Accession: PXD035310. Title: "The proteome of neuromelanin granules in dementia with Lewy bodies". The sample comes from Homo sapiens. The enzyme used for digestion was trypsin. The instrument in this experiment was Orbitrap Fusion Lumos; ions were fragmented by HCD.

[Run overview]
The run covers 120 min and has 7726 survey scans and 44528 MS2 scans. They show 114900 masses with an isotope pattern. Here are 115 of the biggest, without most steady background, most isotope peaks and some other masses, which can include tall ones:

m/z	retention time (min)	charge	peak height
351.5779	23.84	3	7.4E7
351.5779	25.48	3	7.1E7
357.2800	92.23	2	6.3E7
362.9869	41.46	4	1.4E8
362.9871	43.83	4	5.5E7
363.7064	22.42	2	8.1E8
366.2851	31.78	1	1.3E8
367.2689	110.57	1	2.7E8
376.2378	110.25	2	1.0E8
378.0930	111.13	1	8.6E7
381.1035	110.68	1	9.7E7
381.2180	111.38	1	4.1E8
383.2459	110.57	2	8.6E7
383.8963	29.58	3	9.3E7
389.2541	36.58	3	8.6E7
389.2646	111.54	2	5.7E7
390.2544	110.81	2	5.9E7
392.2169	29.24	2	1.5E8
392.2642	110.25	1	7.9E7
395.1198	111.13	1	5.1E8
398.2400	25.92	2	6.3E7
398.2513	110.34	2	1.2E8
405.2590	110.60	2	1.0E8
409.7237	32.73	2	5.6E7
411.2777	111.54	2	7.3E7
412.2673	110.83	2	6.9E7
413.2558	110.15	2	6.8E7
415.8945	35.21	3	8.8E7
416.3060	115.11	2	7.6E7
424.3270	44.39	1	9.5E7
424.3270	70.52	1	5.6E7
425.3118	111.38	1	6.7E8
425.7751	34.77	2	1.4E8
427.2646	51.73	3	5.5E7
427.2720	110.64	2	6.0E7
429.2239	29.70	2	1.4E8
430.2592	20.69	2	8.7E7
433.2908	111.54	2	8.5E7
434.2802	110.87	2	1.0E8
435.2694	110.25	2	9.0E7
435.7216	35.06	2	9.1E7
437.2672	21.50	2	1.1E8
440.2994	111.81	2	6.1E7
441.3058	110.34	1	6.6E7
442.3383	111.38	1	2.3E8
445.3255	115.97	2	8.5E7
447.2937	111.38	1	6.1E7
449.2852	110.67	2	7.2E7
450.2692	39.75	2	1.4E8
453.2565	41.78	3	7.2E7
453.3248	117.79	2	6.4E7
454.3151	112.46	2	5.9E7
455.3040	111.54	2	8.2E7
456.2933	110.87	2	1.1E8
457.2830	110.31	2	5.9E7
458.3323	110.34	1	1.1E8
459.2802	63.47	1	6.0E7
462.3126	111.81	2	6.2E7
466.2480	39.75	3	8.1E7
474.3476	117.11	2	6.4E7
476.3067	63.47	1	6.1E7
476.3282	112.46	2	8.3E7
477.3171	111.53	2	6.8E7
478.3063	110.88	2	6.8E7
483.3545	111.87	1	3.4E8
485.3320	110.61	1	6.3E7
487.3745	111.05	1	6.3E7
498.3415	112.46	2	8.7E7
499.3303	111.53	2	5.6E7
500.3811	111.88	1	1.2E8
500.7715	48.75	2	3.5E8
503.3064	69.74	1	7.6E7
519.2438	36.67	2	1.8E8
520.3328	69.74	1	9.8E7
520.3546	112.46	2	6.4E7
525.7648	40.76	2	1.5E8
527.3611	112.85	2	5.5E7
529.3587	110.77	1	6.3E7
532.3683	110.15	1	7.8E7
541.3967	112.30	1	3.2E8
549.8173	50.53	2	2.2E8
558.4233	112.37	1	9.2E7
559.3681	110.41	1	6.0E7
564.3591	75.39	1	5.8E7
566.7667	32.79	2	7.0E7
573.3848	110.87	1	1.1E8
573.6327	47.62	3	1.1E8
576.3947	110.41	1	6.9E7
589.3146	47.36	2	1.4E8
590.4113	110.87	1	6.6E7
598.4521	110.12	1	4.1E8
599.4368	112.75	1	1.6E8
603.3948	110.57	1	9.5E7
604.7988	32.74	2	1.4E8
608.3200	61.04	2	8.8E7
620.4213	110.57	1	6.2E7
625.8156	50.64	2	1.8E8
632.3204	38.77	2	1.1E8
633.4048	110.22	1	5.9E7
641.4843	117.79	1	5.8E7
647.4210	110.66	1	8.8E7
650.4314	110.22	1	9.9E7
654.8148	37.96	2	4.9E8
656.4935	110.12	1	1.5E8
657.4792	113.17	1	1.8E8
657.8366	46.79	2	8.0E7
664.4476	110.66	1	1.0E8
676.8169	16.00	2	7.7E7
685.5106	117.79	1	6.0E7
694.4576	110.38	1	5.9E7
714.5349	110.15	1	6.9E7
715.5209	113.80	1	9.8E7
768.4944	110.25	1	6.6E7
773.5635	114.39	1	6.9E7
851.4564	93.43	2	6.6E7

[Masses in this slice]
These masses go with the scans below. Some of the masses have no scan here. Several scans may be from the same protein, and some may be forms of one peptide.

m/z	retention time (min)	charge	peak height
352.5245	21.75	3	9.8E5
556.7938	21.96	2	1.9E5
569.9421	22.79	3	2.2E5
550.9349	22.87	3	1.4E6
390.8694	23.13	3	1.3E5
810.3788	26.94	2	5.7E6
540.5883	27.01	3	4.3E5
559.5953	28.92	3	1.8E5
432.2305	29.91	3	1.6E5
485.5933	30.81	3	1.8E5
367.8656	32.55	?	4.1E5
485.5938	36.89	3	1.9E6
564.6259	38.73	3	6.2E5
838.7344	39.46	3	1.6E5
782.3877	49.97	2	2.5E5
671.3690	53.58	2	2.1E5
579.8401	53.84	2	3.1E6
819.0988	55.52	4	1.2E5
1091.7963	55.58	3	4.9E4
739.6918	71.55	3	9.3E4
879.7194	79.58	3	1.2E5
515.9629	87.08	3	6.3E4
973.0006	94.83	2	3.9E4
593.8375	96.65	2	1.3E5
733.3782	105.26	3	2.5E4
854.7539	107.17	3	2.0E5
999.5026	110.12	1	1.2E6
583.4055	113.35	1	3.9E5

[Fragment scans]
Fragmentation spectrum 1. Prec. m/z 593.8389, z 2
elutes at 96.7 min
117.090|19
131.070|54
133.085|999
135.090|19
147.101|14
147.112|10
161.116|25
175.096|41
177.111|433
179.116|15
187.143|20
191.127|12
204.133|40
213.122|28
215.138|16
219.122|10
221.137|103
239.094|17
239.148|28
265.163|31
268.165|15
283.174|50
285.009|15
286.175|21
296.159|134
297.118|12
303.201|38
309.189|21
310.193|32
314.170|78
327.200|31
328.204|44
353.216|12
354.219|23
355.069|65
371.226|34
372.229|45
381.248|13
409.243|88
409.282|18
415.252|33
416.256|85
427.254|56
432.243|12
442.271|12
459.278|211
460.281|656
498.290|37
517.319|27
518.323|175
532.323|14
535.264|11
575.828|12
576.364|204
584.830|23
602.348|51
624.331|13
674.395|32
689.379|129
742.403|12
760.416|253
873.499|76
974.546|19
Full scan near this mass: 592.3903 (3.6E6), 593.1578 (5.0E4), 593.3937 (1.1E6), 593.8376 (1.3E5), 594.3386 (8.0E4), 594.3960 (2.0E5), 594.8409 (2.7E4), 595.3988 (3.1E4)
Matched peaks:
147.112 y1
204.133 y2
213.122 b2
286.175 a3
296.159 b3-H2O
303.201 y3
314.170 b3
409.243 b4-H2O
427.254 b4
432.243 y4
498.290 b5
584.830 parent-H2O++
602.348 y6
624.331 b7-H2O
689.379 y7
742.403 y8-H2O
760.416 y8
873.499 y9
974.546 y10
Best match: [Formyl]-IATLASGLEVGK, probability 0.90
Protein: Sodium/potassium-transporting ATPase subunit alpha-3 (ATP1A3, P13637)

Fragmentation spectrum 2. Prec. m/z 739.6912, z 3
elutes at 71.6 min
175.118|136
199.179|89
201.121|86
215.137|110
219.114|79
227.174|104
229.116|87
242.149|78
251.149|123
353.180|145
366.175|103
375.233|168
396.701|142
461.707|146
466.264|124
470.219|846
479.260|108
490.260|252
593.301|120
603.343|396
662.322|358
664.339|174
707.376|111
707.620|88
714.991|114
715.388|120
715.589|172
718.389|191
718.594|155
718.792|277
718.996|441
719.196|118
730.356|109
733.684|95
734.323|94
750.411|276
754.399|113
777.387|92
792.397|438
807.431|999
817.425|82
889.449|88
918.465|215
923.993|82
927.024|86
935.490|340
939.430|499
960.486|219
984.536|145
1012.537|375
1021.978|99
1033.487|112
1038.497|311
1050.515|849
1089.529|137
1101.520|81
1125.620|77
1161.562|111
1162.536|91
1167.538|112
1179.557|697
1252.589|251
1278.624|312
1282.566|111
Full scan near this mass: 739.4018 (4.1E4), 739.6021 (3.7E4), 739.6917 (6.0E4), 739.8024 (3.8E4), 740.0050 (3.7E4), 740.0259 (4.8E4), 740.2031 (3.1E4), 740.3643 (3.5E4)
Matched peaks:
175.118 y1
201.121 internal SL
229.116 internal DI
251.149 b2
366.175 b3
375.233 y3
396.701 b7++
461.707 b8-NH3++
470.219 b8++
479.260 b4
490.260 y4
593.301 b5
603.343 y5
664.339 b6
733.684 parent-H2O+++
734.323 b13++
750.411 y6
792.397 b7
807.431 y7
918.465 y8-NH3
935.490 y8
939.430 b8
1021.978 b18++
1033.487 y9-NH3
1038.497 b9
1050.515 y9
1162.536 y10-NH3
1167.538 b10
1179.557 y10
1278.624 y11
1282.566 b11
Best match: LHDINAQM[Oxidation]VEDQGFLDSLR, probability 0.99
Protein: AP-2 complex subunit beta (AP2B1, P63010)
Probably mixed in: LLYEANLPENFR/2 at m/z 739.89, with b2 227.174, y5 662.322, y7 889.449, y8 960.486, y9 1089.529, y10 1252.589

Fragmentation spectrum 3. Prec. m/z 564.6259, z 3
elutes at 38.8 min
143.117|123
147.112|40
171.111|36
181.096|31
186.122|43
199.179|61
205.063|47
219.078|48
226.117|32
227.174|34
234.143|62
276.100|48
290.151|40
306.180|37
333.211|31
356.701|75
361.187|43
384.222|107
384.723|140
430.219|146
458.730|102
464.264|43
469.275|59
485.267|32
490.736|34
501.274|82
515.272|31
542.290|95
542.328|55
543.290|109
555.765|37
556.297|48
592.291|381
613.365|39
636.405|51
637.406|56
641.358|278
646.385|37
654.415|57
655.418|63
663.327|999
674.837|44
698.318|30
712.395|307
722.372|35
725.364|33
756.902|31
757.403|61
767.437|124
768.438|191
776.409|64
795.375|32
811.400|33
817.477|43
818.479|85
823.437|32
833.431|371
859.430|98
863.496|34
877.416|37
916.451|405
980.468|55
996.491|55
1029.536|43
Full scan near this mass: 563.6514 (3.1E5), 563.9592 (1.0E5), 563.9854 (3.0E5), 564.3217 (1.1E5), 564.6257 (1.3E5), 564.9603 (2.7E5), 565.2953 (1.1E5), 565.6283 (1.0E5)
Matched peaks:
143.117 internal IG-CO
147.112 y1
171.111 internal IG
205.063 internal M[Oxidation]G
219.078 internal AM[Oxidation]
234.143 y2
276.100 internal AM[Oxidation]G
333.211 y3
356.701 b7++
430.219 b8++
458.730 b9++
485.267 b4
490.736 y10++
515.272 b10++
542.290 b5
543.290 parent-CH4SO+++
592.291 y6
613.365 a6
641.358 b6
663.327 y7
712.395 b7
776.409 y8
833.431 y9
859.430 b8
916.451 b9
980.468 y10
1029.536 b10
Best match: K[Carbamidomethyl]ADIGVAM[Oxidation]GIAGSDVSK, probability 0.45 or [Carbamidomethyl]-KADIGVAM[Oxidation]GIAGSDVSK, probability 0.35 or anything else, probability 0.20
Protein: Sodium/potassium-transporting ATPase subunit alpha-3 (ATP1A3, P13637) (or a close relative)

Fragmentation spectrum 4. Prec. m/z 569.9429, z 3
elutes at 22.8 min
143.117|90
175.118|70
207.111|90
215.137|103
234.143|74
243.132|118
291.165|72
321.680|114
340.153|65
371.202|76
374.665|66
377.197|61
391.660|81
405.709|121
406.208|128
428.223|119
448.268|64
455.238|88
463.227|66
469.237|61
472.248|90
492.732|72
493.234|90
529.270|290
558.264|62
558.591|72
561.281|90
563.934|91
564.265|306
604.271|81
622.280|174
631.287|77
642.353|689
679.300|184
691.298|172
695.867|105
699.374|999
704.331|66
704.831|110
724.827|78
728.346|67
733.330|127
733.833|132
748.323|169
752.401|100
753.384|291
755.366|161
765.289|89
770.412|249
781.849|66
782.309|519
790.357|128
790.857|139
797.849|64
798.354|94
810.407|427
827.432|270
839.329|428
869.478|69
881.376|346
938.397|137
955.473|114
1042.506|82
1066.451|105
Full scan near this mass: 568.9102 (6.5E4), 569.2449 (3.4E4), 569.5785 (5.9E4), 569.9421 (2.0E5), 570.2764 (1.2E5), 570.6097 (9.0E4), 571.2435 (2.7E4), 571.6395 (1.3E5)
Matched peaks:
215.137 internal LT
234.143 y2
321.680 y5++
391.660 b6++
405.709 y7-NH3++
406.208 b3
428.223 y3
455.238 y8-NH3++
529.270 y4
563.934 parent-H2O+++
564.265 parent-NH3+++
604.271 b5-H2O
622.280 b5
642.353 y5
699.374 y6
765.289 b6-NH3
781.849 y13-NH3++
782.309 b6
790.357 y13++
790.857 y13++ isotope
810.407 y7-NH3
827.432 y7
881.376 b7
1066.451 b9
Best match: KYNTDC[Carbamidomethyl]VQGLTH[Carbamidomethyl]SK, probability 0.30 or KYNTD[Carbamidomethyl]C[Carbamidomethyl]VQGLTHSK, probability 0.15 or [Carbamidomethyl]-KYNTDC[Carbamidomethyl]VQGLTHSK, probability 0.10 or anything else, probability 0.45
Protein: Sodium/potassium-transporting ATPase subunit alpha-3 (ATP1A3, P13637), if the peptide is right

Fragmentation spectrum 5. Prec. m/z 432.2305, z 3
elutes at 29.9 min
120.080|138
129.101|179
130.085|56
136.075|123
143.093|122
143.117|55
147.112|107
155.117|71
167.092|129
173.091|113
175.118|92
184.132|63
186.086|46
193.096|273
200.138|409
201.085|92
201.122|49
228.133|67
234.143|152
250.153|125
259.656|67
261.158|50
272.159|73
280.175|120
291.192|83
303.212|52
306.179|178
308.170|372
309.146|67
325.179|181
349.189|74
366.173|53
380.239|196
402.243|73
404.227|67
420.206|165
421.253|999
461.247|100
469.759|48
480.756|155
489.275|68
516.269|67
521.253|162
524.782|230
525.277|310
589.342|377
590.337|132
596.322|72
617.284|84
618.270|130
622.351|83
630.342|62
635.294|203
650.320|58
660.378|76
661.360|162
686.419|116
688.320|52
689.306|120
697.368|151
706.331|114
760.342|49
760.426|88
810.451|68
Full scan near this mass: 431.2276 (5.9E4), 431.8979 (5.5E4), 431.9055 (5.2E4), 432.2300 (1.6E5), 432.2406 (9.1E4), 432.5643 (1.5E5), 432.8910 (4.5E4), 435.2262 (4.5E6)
Matched peaks:
129.101 y1-H2O
130.085 y1-NH3
147.112 y1
167.092 a1
173.091 y3-H2O++
186.086 internal AN
234.143 y2
259.656 b4++
280.175 a2
308.170 b2
309.146 y6-H2O++
420.206 y4
421.253 b3
521.253 y5
589.342 b5
617.284 y6-H2O
618.270 y6-NH3
635.294 y6
660.378 b6
688.320 y7-H2O
689.306 y7-NH3
706.331 y7
760.342 y8-NH3
Best match: [Carbamidomethyl]-HLIPAANTGESK, probability 0.60 or H[Carbamidomethyl]LIPAANTGESK, probability 0.10 or anything else, probability 0.30
Protein: 14-3-3 protein epsilon (YWHAE, P62258), if the peptide is right

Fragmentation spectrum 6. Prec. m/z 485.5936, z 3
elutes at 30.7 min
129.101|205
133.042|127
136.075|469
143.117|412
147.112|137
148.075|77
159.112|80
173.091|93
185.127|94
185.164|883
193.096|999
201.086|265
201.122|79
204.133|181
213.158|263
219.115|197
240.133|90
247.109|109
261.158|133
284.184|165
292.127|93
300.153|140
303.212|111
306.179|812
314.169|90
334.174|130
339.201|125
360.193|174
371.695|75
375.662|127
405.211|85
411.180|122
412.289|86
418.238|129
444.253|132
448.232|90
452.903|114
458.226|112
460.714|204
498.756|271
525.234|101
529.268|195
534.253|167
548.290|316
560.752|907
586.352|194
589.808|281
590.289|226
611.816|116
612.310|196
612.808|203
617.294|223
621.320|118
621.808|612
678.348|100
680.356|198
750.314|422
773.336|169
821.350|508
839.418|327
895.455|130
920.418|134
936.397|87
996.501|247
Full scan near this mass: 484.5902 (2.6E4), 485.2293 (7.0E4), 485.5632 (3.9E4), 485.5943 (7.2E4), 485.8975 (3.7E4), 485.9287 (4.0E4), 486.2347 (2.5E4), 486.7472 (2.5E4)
Matched peaks: none
Best match: no peptide assigned

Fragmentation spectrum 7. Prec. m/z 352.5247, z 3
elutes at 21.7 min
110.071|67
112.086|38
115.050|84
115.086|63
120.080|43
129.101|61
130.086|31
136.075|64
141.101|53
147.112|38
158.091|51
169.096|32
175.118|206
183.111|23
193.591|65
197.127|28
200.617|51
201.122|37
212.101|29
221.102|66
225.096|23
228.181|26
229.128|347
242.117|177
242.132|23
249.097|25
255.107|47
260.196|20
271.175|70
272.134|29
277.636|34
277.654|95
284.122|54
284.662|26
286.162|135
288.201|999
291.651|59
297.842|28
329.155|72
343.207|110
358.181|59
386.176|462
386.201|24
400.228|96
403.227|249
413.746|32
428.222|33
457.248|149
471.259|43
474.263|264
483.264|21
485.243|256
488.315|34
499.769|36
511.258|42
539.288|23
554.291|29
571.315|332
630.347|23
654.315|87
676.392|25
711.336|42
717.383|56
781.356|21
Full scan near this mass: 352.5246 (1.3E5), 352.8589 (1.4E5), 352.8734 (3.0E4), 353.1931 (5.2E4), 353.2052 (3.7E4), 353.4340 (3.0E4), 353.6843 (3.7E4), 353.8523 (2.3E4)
Matched peaks:
112.086 imm(R-NH3)
115.050 b2
141.101 internal PA-CO
158.091 y1-NH3
169.096 internal PA
175.118 y1
193.591 b4++
197.127 internal VP
271.175 y2-NH3
272.134 internal DR
284.122 internal PAD
286.162 y5++
288.201 y2
291.651 b6++
329.155 internal GDR
358.181 a4
386.176 b4
386.201 y3-NH3
403.227 y3
413.746 y7++
428.222 internal GDRV
457.248 a5
471.259 y8++
474.263 y4
485.243 b5
499.769 y9++
554.291 y5-NH3
571.315 y5
Best match: GGDRVPADLR, probability 0.80 or GGDRVPADIR, probability 0.20
Protein: Sodium/potassium-transporting ATPase subunit alpha-3 (ATP1A3, P13637) (or a close relative)

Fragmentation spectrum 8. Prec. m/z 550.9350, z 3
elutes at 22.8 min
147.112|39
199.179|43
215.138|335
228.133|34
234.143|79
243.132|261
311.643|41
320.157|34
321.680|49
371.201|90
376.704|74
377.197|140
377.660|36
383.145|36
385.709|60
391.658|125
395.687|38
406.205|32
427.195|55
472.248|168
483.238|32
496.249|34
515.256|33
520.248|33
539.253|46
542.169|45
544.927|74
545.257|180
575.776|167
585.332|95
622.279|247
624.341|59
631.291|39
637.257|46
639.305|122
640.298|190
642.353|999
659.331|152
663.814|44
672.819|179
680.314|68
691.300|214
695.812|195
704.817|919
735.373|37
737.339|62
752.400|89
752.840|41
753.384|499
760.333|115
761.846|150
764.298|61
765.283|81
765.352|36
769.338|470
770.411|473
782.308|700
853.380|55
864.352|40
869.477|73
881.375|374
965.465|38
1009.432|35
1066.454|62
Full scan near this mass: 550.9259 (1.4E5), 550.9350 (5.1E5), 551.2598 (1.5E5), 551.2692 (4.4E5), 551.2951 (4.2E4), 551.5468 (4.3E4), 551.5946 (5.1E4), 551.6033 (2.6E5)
Matched peaks:
147.112 y1
215.138 internal LT
228.133 internal VQ
234.143 y2
311.643 b5++
321.680 y6++
371.201 y3
376.704 y7-H2O++
377.197 y7-NH3++
383.145 b6-NH3++
385.709 y7++
391.658 b6++
406.205 b3
472.248 y4
515.256 y9++
544.927 parent-H2O+++
545.257 parent-NH3+++
585.332 y5
622.279 b5
624.341 y6-H2O
642.353 y6
680.314 y12++
752.400 y7-H2O
752.840 b13++
753.384 y7-NH3
761.846 y13++
764.298 b6-H2O
765.283 b6-NH3
770.411 y7
782.308 b6
853.380 a7
864.352 b7-NH3
869.477 y8
881.375 b7
1009.432 b8
1066.454 b9
Best match: KYNTDC[Carbamidomethyl]VQGLTHSK, probability 0.99
Protein: Sodium/potassium-transporting ATPase subunit alpha-3 (ATP1A3, P13637)

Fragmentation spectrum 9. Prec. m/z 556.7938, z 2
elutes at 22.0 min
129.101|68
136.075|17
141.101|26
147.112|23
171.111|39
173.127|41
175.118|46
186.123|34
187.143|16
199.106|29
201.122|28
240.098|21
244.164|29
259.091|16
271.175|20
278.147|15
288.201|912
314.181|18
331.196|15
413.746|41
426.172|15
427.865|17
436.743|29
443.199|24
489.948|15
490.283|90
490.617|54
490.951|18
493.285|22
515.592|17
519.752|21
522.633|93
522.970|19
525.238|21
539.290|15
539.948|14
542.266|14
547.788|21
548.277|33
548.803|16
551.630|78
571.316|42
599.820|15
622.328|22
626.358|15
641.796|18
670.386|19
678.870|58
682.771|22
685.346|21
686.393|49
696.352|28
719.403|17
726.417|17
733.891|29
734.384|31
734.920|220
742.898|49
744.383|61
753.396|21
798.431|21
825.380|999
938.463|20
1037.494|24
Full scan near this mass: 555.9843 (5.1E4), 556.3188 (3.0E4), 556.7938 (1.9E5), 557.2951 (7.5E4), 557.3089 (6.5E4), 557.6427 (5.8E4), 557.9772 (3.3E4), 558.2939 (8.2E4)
Matched peaks:
175.118 y1
271.175 y2-NH3
288.201 y2
413.746 y7++
426.172 b4-NH3
443.199 b4
525.238 b5-NH3
542.266 b5
547.788 parent-H2O++
548.277 parent-NH3++
571.316 y5
670.386 y6
825.380 b8
938.463 b9
Best match: [Carbamidomethyl]-GGDRVPADLR, probability 0.55 or [Carbamidomethyl]-GGDRVPADIR, probability 0.10 or GGD[Carbamidomethyl]RVPADLR, probability 0.05 or anything else, probability 0.30
Protein: Sodium/potassium-transporting ATPase subunit alpha-3 (ATP1A3, P13637) (or a close relative), if the peptide is right

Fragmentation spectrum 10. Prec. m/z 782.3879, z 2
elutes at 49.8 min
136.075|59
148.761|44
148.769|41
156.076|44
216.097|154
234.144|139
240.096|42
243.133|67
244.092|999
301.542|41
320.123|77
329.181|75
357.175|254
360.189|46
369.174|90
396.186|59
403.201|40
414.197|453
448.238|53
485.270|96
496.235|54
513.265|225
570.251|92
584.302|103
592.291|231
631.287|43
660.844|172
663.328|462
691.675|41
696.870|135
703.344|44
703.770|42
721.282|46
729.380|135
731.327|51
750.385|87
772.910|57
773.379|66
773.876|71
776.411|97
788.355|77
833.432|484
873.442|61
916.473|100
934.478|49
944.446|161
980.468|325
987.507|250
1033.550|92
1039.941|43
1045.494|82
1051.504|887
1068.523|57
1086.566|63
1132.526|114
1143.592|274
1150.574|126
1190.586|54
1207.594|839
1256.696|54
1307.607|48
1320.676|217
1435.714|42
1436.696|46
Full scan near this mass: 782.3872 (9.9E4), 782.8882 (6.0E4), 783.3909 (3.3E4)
Matched peaks:
216.097 a2
234.144 y2
244.092 b2
329.181 a3
357.175 b3
396.186 b4-H2O
414.197 b4
448.238 y4
485.270 a5
513.265 b5
584.302 b6
592.291 y6
660.844 y14++
663.328 y7
750.385 parent-CH4SO++
773.379 parent-H2O++
773.876 parent-NH3++
776.411 y8
788.355 b8
833.432 y9
916.473 y10-CH4SO
980.468 y10
987.507 y11-CH4SO
1051.504 y11
1143.592 y13-CH4SO
1150.574 y12
1207.594 y13
1320.676 y14
1435.714 y15
Best match: [Carbamidomethyl]-ADIGVAM[Oxidation]GIAGSDVSK, probability 0.75 or AD[Carbamidomethyl]IGVAM[Oxidation]GIAGSDVSK, probability 0.10 or anything else, probability 0.15
Protein: Sodium/potassium-transporting ATPase subunit alpha-3 (ATP1A3, P13637) (or a close relative)

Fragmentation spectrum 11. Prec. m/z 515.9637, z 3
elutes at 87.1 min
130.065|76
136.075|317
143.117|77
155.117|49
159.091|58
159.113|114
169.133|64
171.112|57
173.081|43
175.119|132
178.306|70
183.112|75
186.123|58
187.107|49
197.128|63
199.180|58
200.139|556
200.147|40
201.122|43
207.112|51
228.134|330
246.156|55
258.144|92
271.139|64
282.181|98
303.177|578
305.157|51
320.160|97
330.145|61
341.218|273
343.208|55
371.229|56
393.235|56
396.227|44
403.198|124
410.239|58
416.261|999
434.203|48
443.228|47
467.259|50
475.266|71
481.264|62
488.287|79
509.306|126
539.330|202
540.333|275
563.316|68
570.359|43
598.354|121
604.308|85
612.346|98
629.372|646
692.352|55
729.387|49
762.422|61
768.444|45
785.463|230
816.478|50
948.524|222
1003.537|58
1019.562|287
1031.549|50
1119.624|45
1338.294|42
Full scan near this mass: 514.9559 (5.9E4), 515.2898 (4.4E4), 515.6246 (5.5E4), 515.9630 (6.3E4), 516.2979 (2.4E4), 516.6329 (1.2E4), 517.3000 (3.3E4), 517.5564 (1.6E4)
Matched peaks:
136.075 imm(Y)
143.117 internal VA-CO
159.113 internal SV-CO
171.112 internal VA
175.119 y1
183.112 internal LS-H2O
187.107 internal SV
200.139 a2
201.122 internal LS
228.134 b2
246.156 y2
258.144 internal SVA
271.139 internal K[Formyl]N
303.177 y3
320.160 internal YK[Formyl]
341.218 b3
371.229 internal LSVA
393.235 y7++
410.239 b4-H2O
416.261 y4
434.203 internal YK[Formyl]N
509.306 b5-H2O
570.359 a6
598.354 b6
612.346 y6-NH3
629.372 y6
785.463 y7
948.524 y8
1019.562 y9
1031.549 b9
Best match: NLLSVAYK[Formyl]NVIGAR, probability 0.90
Protein: 14-3-3 protein epsilon (YWHAE, P62258)

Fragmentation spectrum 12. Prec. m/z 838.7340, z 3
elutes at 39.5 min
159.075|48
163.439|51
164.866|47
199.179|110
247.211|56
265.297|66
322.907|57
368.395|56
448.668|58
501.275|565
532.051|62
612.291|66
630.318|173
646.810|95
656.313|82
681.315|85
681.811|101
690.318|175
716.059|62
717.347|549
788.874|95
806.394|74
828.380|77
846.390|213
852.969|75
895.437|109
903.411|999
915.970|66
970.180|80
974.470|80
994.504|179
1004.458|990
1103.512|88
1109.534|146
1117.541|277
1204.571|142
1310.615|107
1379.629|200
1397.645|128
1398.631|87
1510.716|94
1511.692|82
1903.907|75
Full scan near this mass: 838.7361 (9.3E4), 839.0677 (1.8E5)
Matched peaks:
159.075 internal SA
199.179 a2
501.275 y4
612.291 b11++
630.318 y5
690.318 b13-H2O++
717.347 y6
806.394 b15++
828.380 y7-H2O
846.390 y7
895.437 b8
903.411 y8
994.504 b9
1004.458 y9
1109.534 b10
1117.541 y10
1204.571 y11
1310.615 b12
1379.629 b13-H2O
1397.645 b13
1510.716 b14
Best match: IISAHGC[Carbamidomethyl]K[Formyl]VDNSSLTGESEPQTR, probability 0.85 or anything else, probability 0.15
Protein: Sodium/potassium-transporting ATPase subunit alpha-3 (ATP1A3, P13637)

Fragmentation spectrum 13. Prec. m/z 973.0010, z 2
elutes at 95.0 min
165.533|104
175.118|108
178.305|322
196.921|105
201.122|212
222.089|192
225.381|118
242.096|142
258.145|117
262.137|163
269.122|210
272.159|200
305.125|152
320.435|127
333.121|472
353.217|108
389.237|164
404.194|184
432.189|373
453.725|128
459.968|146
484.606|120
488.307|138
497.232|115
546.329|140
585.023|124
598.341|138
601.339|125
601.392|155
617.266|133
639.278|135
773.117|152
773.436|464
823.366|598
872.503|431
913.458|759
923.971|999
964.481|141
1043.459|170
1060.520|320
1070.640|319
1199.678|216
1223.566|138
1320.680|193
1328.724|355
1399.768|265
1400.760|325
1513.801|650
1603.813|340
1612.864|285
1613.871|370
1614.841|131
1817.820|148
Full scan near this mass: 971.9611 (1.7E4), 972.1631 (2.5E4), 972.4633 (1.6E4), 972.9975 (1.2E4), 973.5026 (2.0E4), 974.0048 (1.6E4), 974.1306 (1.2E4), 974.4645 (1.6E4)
Matched peaks:
269.122 b2-CH4SO
305.125 a2
333.121 b2
389.237 y3
404.194 a3
432.189 b3
488.307 y4
601.392 y5
617.266 b5
773.436 y7
872.503 y8
964.481 parent-NH3++
1070.640 y10
1199.678 y11
1328.724 y12
1399.768 y13
1400.760 y13 isotope
1513.801 y14
1612.864 y15
1613.871 y15 isotope
Best match: [Carbamidomethyl]-M[Oxidation]QVNAEEVVVGDLVEIK, probability 0.70 or anything else, probability 0.30
Protein: Sodium/potassium-transporting ATPase subunit alpha-3 (ATP1A3, P13637), if the peptide is right

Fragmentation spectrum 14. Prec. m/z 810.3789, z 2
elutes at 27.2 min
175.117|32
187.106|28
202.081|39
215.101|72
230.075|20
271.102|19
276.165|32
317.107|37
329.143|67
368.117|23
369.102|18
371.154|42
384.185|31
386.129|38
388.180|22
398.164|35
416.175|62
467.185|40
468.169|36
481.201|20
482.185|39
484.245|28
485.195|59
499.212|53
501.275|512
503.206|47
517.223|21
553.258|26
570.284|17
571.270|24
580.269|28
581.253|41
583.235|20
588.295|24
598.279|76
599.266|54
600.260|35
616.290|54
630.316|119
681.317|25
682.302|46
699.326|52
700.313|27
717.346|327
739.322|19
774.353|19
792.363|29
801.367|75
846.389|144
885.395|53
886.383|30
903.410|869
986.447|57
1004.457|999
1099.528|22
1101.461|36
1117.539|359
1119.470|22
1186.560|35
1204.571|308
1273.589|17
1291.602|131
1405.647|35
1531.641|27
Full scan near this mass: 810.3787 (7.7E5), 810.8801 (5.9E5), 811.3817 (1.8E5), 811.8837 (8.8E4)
Compared with scan 12, the neutral mass is about 894.44 Da lighter. The peaks in common include scan 12's y4, y5, y7, y9, y10 and y11. Shifted by that mass: scan 12's b10 to 215.101 (b2 here), b12 to 416.175 (b4 here), b13 to 503.206 (b5 here), b14 to 616.290 (b6 here).
Matched peaks:
175.117 y1
187.106 a2
202.081 internal NS
215.101 b2
230.075 internal DN
276.165 y2
317.107 internal DNS
329.143 b3
388.180 a4
398.164 b4-H2O
416.175 b4
484.245 y4-NH3
485.195 b5-H2O
501.275 y4
503.206 b5
588.295 a6
598.279 b6-H2O
599.266 b6-NH3
616.290 b6
630.316 y5
699.326 b7-H2O
700.313 b7-NH3
774.353 b8
801.367 parent-H2O++
846.389 y7
885.395 b9-H2O
986.447 y9-H2O
1004.457 y9
1099.528 y10-H2O
1101.461 b11-H2O
1117.539 y10
1119.470 b11
1186.560 y11-H2O
1204.571 y11
1273.589 y12-H2O
1291.602 y12
1405.647 y13
Best match: VDNSSLTGESEPQTR, probability 0.99
Protein: Sodium/potassium-transporting ATPase subunit alpha-3 (ATP1A3, P13637) (or a close relative)

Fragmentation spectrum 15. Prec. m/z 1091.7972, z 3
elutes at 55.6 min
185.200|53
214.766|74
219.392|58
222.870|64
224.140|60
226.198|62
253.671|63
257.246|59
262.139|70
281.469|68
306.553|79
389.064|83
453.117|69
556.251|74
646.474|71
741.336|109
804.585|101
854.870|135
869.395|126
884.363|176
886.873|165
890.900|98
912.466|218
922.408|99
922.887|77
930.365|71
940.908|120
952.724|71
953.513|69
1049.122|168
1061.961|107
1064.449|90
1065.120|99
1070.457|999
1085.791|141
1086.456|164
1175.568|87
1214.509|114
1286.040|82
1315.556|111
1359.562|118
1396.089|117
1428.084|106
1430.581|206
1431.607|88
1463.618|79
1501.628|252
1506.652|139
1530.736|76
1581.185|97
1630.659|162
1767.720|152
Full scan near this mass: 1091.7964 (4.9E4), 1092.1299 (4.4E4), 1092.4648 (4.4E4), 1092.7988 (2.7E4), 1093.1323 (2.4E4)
Matched peaks:
262.139 y2
556.251 b5
741.336 y7
869.395 y8
884.363 y16++
886.873 b14++
940.908 y17++
1061.961 y19++
1070.457 parent-CH4SO+++
1085.791 parent-H2O+++
1214.509 y11
1286.040 y22++
1315.556 y12
1359.562 y23++
1396.089 y24-CH4SO++
1428.084 y24++
1430.581 y13
1431.607 y25-CH4SO++
1463.618 y25++
1501.628 y14
1506.652 b12
1630.659 y15
1767.720 y16
Best match: M[Oxidation]TVAHM[Oxidation]WFDNQIHEADTTEDQSGTSFDK, probability 0.99
Protein: Sodium/potassium-transporting ATPase subunit alpha-3 (ATP1A3, P13637)

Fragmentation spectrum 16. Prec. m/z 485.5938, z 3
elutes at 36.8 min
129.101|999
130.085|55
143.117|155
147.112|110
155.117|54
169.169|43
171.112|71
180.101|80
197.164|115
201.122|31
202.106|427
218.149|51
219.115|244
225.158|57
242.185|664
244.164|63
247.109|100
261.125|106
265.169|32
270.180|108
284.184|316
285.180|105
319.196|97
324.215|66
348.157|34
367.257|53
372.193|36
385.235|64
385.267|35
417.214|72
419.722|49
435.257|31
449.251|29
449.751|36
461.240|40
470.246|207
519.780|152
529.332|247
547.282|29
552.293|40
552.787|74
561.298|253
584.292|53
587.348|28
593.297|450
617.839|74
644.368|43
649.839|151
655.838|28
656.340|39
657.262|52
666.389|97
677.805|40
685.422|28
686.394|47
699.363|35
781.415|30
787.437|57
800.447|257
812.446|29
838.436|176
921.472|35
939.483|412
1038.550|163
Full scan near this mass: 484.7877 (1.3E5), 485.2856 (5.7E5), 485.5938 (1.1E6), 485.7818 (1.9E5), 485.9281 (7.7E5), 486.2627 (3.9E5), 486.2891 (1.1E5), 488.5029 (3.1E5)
Matched peaks:
129.101 a1
130.085 y1-NH3
147.112 y1
201.122 y2-NH3
218.149 y2
219.115 internal M[Oxidation]V-CO
242.185 a2
247.109 internal M[Oxidation]V
261.125 internal IM[Oxidation]
265.169 y5++
270.180 b2
319.196 y3
348.157 internal M[Oxidation]VT
417.214 b3
419.722 y8++
449.251 internal HPIT
461.240 y9-H2O++
470.246 y9++
519.780 y10++
529.332 y5
561.298 y11-CH4SO++
584.292 y11-H2O++
593.297 y11++
617.839 y12-CH4SO++
649.839 y12++
656.340 b6-H2O
666.389 y6
781.415 y7
838.436 y8
921.472 y9-H2O
939.483 y9
1038.550 y10
Best match: [Carbamidomethyl]-VIM[Oxidation]VTGDHPITAK, probability 0.80 or anything else, probability 0.20
Protein: Sodium/potassium-transporting ATPase subunit alpha-3 (ATP1A3, P13637) (or a close relative), if the peptide is right

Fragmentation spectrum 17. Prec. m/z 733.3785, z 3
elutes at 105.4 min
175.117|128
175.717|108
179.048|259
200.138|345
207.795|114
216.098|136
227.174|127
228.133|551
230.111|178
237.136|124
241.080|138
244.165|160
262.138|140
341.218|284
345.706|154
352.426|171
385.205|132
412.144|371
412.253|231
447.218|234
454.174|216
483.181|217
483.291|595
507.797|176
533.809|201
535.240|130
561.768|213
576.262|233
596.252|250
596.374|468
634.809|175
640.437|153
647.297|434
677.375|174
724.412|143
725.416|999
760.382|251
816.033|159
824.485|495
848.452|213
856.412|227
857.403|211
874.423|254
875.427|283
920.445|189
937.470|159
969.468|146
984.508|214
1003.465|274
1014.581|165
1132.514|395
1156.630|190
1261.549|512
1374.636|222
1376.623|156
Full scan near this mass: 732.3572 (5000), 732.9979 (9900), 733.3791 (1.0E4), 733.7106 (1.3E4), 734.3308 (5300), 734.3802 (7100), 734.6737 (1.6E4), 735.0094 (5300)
Matched peaks:
200.138 a2
228.133 b2
262.138 y2
341.218 b3
385.205 internal AALE
412.253 b4
447.218 y4
483.291 b5
576.262 y5
596.374 b6
647.297 y6
725.416 b7
760.382 y7
824.485 b8
856.412 y8-H2O
857.403 y8-NH3
874.423 y8
875.427 y8 isotope
920.445 y17-H2O++
1003.465 y9
1132.514 y10
1261.549 y11
1374.636 y12
Best match: [Carbamidomethyl]-VAIAALEVLEEENLAENADK, probability 0.75 or anything else, probability 0.25
Protein: Ornithine aminotransferase, mitochondrial (OAT, P04181), if the peptide is right

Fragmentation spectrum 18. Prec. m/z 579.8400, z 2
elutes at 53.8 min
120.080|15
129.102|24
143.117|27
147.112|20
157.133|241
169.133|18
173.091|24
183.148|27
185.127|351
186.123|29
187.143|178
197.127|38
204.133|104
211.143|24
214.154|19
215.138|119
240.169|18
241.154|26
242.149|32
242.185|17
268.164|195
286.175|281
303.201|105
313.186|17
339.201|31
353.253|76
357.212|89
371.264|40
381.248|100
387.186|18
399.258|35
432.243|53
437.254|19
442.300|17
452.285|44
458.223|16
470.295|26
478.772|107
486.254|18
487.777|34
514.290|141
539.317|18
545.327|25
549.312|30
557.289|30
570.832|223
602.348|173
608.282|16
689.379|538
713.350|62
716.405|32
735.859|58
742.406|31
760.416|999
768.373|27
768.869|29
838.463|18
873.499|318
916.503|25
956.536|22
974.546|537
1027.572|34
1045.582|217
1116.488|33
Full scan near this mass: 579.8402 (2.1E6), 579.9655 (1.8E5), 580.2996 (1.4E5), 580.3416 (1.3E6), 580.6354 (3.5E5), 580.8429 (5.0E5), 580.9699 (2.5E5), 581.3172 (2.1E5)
Against scan 1, the neutral mass is about 28.00 Da lighter. Recurring here: scan 1's y2, y3, y4, y6, y7, y8, y9 and y10. Moved by the same mass: that scan's b2 to 185.127, b3 to 286.175, b4 to 399.258, b5 to 470.295.
Matched peaks:
129.102 y1-H2O
147.112 y1
157.133 a2
173.091 internal AT
185.127 b2
186.123 y2-H2O
187.143 internal TL-CO
197.127 internal TL-H2O
204.133 y2
215.138 internal TL
268.164 b3-H2O
286.175 b3
303.201 y3
357.212 internal ATLA
371.264 a4
381.248 b4-H2O
387.186 internal SGLE
399.258 b4
432.243 y4
437.254 y9++
442.300 a5
452.285 b5-H2O
470.295 b5
478.772 y10-H2O++
487.777 y10++
514.290 y11-H2O++
539.317 b6-H2O
545.327 y5
570.832 parent-H2O++
602.348 y6
689.379 y7
742.406 y8-H2O
760.416 y8
838.463 b9-H2O
873.499 y9
956.536 y10-H2O
974.546 y10
1027.572 y11-H2O
1045.582 y11
Best match: IATLASGLEVGK, probability 0.99
Protein: Sodium/potassium-transporting ATPase subunit alpha-3 (ATP1A3, P13637)

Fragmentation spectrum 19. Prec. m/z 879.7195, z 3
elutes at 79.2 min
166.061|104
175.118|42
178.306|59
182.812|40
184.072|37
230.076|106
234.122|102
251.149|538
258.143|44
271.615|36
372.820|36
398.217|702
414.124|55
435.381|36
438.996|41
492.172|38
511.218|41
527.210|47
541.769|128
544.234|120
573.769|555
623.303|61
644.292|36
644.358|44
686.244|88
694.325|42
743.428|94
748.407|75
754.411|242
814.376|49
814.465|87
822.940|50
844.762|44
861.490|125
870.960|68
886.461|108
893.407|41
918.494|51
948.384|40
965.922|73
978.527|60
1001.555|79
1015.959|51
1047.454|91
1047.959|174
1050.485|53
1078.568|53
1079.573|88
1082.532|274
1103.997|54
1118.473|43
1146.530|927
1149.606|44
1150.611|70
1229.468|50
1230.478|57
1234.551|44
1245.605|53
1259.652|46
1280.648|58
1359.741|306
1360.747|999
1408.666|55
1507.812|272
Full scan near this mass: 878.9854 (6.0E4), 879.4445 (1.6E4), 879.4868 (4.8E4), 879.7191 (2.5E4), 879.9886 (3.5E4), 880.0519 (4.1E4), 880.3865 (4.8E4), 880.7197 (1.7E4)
Matched peaks:
175.118 y1
230.076 b2
414.124 b4-NH3
527.210 b5-NH3
541.769 y10-CH4SO++
544.234 b5
573.769 y10++
623.303 y11++
965.922 y16++
1047.454 y17++
1047.959 y17++ isotope
1082.532 y10-CH4SO
1103.997 y18++
1146.530 y10
1229.468 b10
1230.478 b10 isotope
1245.605 y11
1408.666 y12
Best match: DNSNLYM[Dioxidation]VMEYVPGGEM[Oxidation]FSHLR, probability 0.15 or DNSNLYMVM[Dioxidation]EYVPGGEM[Oxidation]FSHLR, probability 0.15 or DNSNLYM[Dioxidation]VMEYVP[Oxidation]GGEMFSHLR, probability 0.05 or anything else, probability 0.65
Protein: cAMP-dependent protein kinase catalytic subunit beta (PRKACB, P22694) (or a close relative), if the peptide is right

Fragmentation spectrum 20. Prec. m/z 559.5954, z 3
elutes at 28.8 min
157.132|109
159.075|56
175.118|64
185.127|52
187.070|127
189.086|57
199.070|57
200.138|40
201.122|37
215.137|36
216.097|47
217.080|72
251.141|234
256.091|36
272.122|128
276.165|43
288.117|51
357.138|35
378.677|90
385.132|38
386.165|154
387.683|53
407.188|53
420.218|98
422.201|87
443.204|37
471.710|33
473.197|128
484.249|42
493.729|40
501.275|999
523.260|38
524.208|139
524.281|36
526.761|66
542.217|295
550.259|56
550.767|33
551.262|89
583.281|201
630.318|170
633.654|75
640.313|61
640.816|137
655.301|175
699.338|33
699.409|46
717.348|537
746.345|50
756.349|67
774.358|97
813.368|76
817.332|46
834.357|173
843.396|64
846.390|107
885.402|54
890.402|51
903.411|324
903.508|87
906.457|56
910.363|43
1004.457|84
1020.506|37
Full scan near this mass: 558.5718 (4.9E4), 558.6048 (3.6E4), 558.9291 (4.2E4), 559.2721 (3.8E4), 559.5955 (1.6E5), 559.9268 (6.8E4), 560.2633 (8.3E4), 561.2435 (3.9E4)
Compared with scan 14, this peptide measures about 57.02 Da heavier. Recurring here: that scan's y1, y2, y4, y5, y7 and y9. Shifted by that mass: that scan's b2 to 272.122, b3 to 386.165, b4 to 473.197.
Matched peaks:
159.075 internal TG
175.118 y1
187.070 internal GE
189.086 internal ES-CO
199.070 internal ES-H2O
201.122 internal SL
215.137 internal LT
217.080 internal ES
251.141 y4++
272.122 b2
276.165 y2
288.117 internal TGE
386.165 b3
443.204 y8-H2O++
473.197 b4
484.249 y4-NH3
493.729 y9-H2O++
501.275 y4
542.217 b5-H2O
630.318 y5
655.301 b6-H2O
699.338 y6-H2O
717.348 y6
756.349 b7-H2O
774.358 b7
813.368 b8-H2O
846.390 y7
885.402 y8-H2O
903.411 y8
1004.457 y9
Best match: [Carbamidomethyl]-VDNSSLTGESEPQTR, probability 0.70 or anything else, probability 0.30
Protein: Sodium/potassium-transporting ATPase subunit alpha-3 (ATP1A3, P13637) (or a close relative), if the peptide is right

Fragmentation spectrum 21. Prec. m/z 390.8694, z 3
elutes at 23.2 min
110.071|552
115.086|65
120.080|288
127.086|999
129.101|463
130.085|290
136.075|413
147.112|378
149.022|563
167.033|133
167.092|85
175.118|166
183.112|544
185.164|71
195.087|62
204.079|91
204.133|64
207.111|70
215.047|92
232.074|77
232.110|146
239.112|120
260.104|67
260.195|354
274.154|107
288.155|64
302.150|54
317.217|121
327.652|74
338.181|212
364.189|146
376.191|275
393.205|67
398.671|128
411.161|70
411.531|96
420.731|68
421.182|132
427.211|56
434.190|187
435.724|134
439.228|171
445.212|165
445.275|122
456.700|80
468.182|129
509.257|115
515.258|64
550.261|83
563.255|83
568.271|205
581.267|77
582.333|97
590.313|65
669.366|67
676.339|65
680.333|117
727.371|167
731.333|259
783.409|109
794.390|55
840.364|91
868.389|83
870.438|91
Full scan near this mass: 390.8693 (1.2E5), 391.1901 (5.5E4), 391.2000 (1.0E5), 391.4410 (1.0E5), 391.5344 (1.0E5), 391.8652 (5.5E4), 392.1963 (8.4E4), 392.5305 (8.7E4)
Matched peaks:
110.071 imm(H)
129.101 y1-H2O
130.085 y1-NH3
147.112 y1
204.079 a2
232.074 b2
260.195 y2
364.189 y6++
420.731 y7++
468.182 internal HGTD[Carbamidomethyl]
590.313 y5
727.371 y6
Best match: AC[Carbamidomethyl]VIHGTD[Carbamidomethyl]LK, probability 0.60 or AC[Carbamidomethyl]VIH[Carbamidomethyl]GTDLK, probability 0.10 or anything else, probability 0.30
Protein: Sodium/potassium-transporting ATPase subunit alpha-3 (ATP1A3, P13637), if the peptide is right

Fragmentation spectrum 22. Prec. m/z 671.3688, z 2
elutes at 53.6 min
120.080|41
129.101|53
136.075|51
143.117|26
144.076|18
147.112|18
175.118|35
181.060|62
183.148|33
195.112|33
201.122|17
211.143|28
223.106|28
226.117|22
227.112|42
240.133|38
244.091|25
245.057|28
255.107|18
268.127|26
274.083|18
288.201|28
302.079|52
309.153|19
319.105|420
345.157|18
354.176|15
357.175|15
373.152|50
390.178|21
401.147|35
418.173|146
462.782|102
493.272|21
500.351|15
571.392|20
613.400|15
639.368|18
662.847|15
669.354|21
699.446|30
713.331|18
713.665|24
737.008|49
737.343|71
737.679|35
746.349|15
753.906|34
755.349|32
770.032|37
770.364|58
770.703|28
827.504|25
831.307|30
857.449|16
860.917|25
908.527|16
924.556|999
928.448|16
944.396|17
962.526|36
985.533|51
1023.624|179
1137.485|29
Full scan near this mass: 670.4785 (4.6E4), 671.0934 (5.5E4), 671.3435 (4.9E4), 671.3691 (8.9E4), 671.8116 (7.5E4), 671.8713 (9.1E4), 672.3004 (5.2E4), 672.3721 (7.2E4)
Matched peaks:
144.076 a1
175.118 y1
226.117 internal PQ
255.107 b2-CH4SO
288.201 y2
302.079 b2-NH3
319.105 b2
354.176 b3-CH4SO
390.178 a3
401.147 b3-NH3
418.173 b3
462.782 y8++
500.351 y4
571.392 y5
639.368 parent-CH4SO++
662.847 parent-NH3++
699.446 y6
827.504 y7
924.556 y8
1023.624 y9
Best match: [Carbamidomethyl]-NM[Oxidation]VPQQALVIR, probability 0.85 or anything else, probability 0.15
Protein: Sodium/potassium-transporting ATPase subunit alpha-3 (ATP1A3, P13637) (or a close relative)

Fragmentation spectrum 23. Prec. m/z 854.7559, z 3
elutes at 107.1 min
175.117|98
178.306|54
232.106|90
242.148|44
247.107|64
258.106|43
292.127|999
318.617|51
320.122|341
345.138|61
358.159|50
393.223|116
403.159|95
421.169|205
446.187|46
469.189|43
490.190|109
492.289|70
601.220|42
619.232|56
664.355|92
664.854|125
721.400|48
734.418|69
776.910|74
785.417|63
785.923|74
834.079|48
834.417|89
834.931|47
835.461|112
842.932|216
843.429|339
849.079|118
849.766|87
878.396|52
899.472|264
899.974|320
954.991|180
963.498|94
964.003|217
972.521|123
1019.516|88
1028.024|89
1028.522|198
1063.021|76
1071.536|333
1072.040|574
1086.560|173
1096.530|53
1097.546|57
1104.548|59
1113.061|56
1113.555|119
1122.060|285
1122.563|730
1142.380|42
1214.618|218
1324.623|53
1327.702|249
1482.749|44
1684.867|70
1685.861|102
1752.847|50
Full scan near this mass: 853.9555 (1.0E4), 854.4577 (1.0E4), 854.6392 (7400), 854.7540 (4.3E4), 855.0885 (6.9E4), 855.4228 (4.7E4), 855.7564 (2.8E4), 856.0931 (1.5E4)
Matched peaks:
175.117 y1
242.148 internal QI
258.106 internal EQ
292.127 a2
320.122 b2
345.138 internal SEQ
358.159 internal IDE
393.223 y3
403.159 b3-H2O
421.169 b3
446.187 internal TSEQ
490.190 b4-H2O
492.289 y4
619.232 b5-H2O
664.355 y11++
664.854 y11++ isotope
734.418 y6
776.910 y13-NH3++
785.417 y13++
785.923 y13++ isotope
834.417 y14-NH3++
835.461 y7
842.932 y14++
843.429 y14++ isotope
849.079 parent-NH3+++
899.472 y15++
899.974 y15++ isotope
954.991 y16-NH3++
963.498 y16++
972.521 y8
1019.516 y17-NH3++
1028.024 y17++
1028.522 y17++ isotope
1063.021 y18-NH3++
1071.536 y18++
1072.040 y18++ isotope
1086.560 y9
1113.061 y19-H2O++
1113.555 y19-NH3++
1122.060 y19++
1122.563 y19++ isotope
1214.618 y10
1327.702 y11
1684.867 y14
1685.861 y14 isotope
Best match: [Carbamidomethyl]-DFTSEQIDEILQNHTEIVFAR, probability 0.65 or D[Carbamidomethyl]FTSEQIDEILQNHTEIVFAR, probability 0.10 or anything else, probability 0.25
Protein: Sodium/potassium-transporting ATPase subunit alpha-3 (ATP1A3, P13637), if the peptide is right

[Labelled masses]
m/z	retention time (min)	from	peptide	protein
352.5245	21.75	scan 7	GGDRVPADLR (I or L uncertain)	ATP1A3 (or a close relative)
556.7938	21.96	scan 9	[Carbamidomethyl]-GGDRVPADLR (uncertain)	ATP1A3 (or a close relative), if the peptide is right
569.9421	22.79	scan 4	KYNTDC[Carbamidomethyl]VQGLTH[Carbamidomethyl]SK (only a guess)	ATP1A3, if the peptide is right
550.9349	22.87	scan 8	KYNTDC[Carbamidomethyl]VQGLTHSK	ATP1A3
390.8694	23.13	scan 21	AC[Carbamidomethyl]VIHGTD[Carbamidomethyl]LK (uncertain)	ATP1A3, if the peptide is right
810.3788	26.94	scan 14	VDNSSLTGESEPQTR	ATP1A3 (or a close relative)
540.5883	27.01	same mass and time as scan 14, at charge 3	VDNSSLTGESEPQTR	ATP1A3 (or a close relative)
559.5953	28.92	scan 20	[Carbamidomethyl]-VDNSSLTGESEPQTR (uncertain)	ATP1A3 (or a close relative), if the peptide is right
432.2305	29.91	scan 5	[Carbamidomethyl]-HLIPAANTGESK (uncertain)	YWHAE, if the peptide is right
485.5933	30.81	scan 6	unknown	-
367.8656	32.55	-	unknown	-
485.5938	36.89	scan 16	[Carbamidomethyl]-VIM[Oxidation]VTGDHPITAK (uncertain)	ATP1A3 (or a close relative), if the peptide is right
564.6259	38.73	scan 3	K[Carbamidomethyl]ADIGVAM[Oxidation]GIAGSDVSK (site uncertain)	ATP1A3 (or a close relative)
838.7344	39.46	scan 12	IISAHGC[Carbamidomethyl]K[Formyl]VDNSSLTGESEPQTR	ATP1A3
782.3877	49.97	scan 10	[Carbamidomethyl]-ADIGVAM[Oxidation]GIAGSDVSK (site uncertain)	ATP1A3 (or a close relative)
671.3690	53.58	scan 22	[Carbamidomethyl]-NM[Oxidation]VPQQALVIR	ATP1A3 (or a close relative)
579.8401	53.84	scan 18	IATLASGLEVGK	ATP1A3
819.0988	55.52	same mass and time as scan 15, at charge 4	M[Oxidation]TVAHM[Oxidation]WFDNQIHEADTTEDQSGTSFDK	ATP1A3
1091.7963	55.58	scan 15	M[Oxidation]TVAHM[Oxidation]WFDNQIHEADTTEDQSGTSFDK	ATP1A3
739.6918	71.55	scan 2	LHDINAQM[Oxidation]VEDQGFLDSLR	AP2B1
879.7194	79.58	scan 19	DNSNLYM[Dioxidation]VMEYVPGGEM[Oxidation]FSHLR (only a guess)	PRKACB (or a close relative), if the peptide is right
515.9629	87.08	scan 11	NLLSVAYK[Formyl]NVIGAR	YWHAE
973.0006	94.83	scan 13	[Carbamidomethyl]-M[Oxidation]QVNAEEVVVGDLVEIK (uncertain)	ATP1A3, if the peptide is right
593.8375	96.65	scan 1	[Formyl]-IATLASGLEVGK	ATP1A3
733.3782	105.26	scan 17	[Carbamidomethyl]-VAIAALEVLEEENLAENADK (uncertain)	OAT, if the peptide is right
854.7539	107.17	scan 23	[Carbamidomethyl]-DFTSEQIDEILQNHTEIVFAR (uncertain)	ATP1A3, if the peptide is right
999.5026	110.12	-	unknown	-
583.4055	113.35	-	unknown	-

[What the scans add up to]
- Scans 1, 3, 7, 8, 10, 12, 14, 15, 18 and 22: 9 peptides of Sodium/potassium-transporting ATPase subunit alpha-3 (ATP1A3, P13637). These scans cover residues 44-57, 153-163, 185-217, 260-271, 376-403 and 717-733 of its 1013 residues. 5 of the peptides could also come from a close relative. Scans 4, 9, 13, 16, 20, 21 and 23 may belong here too.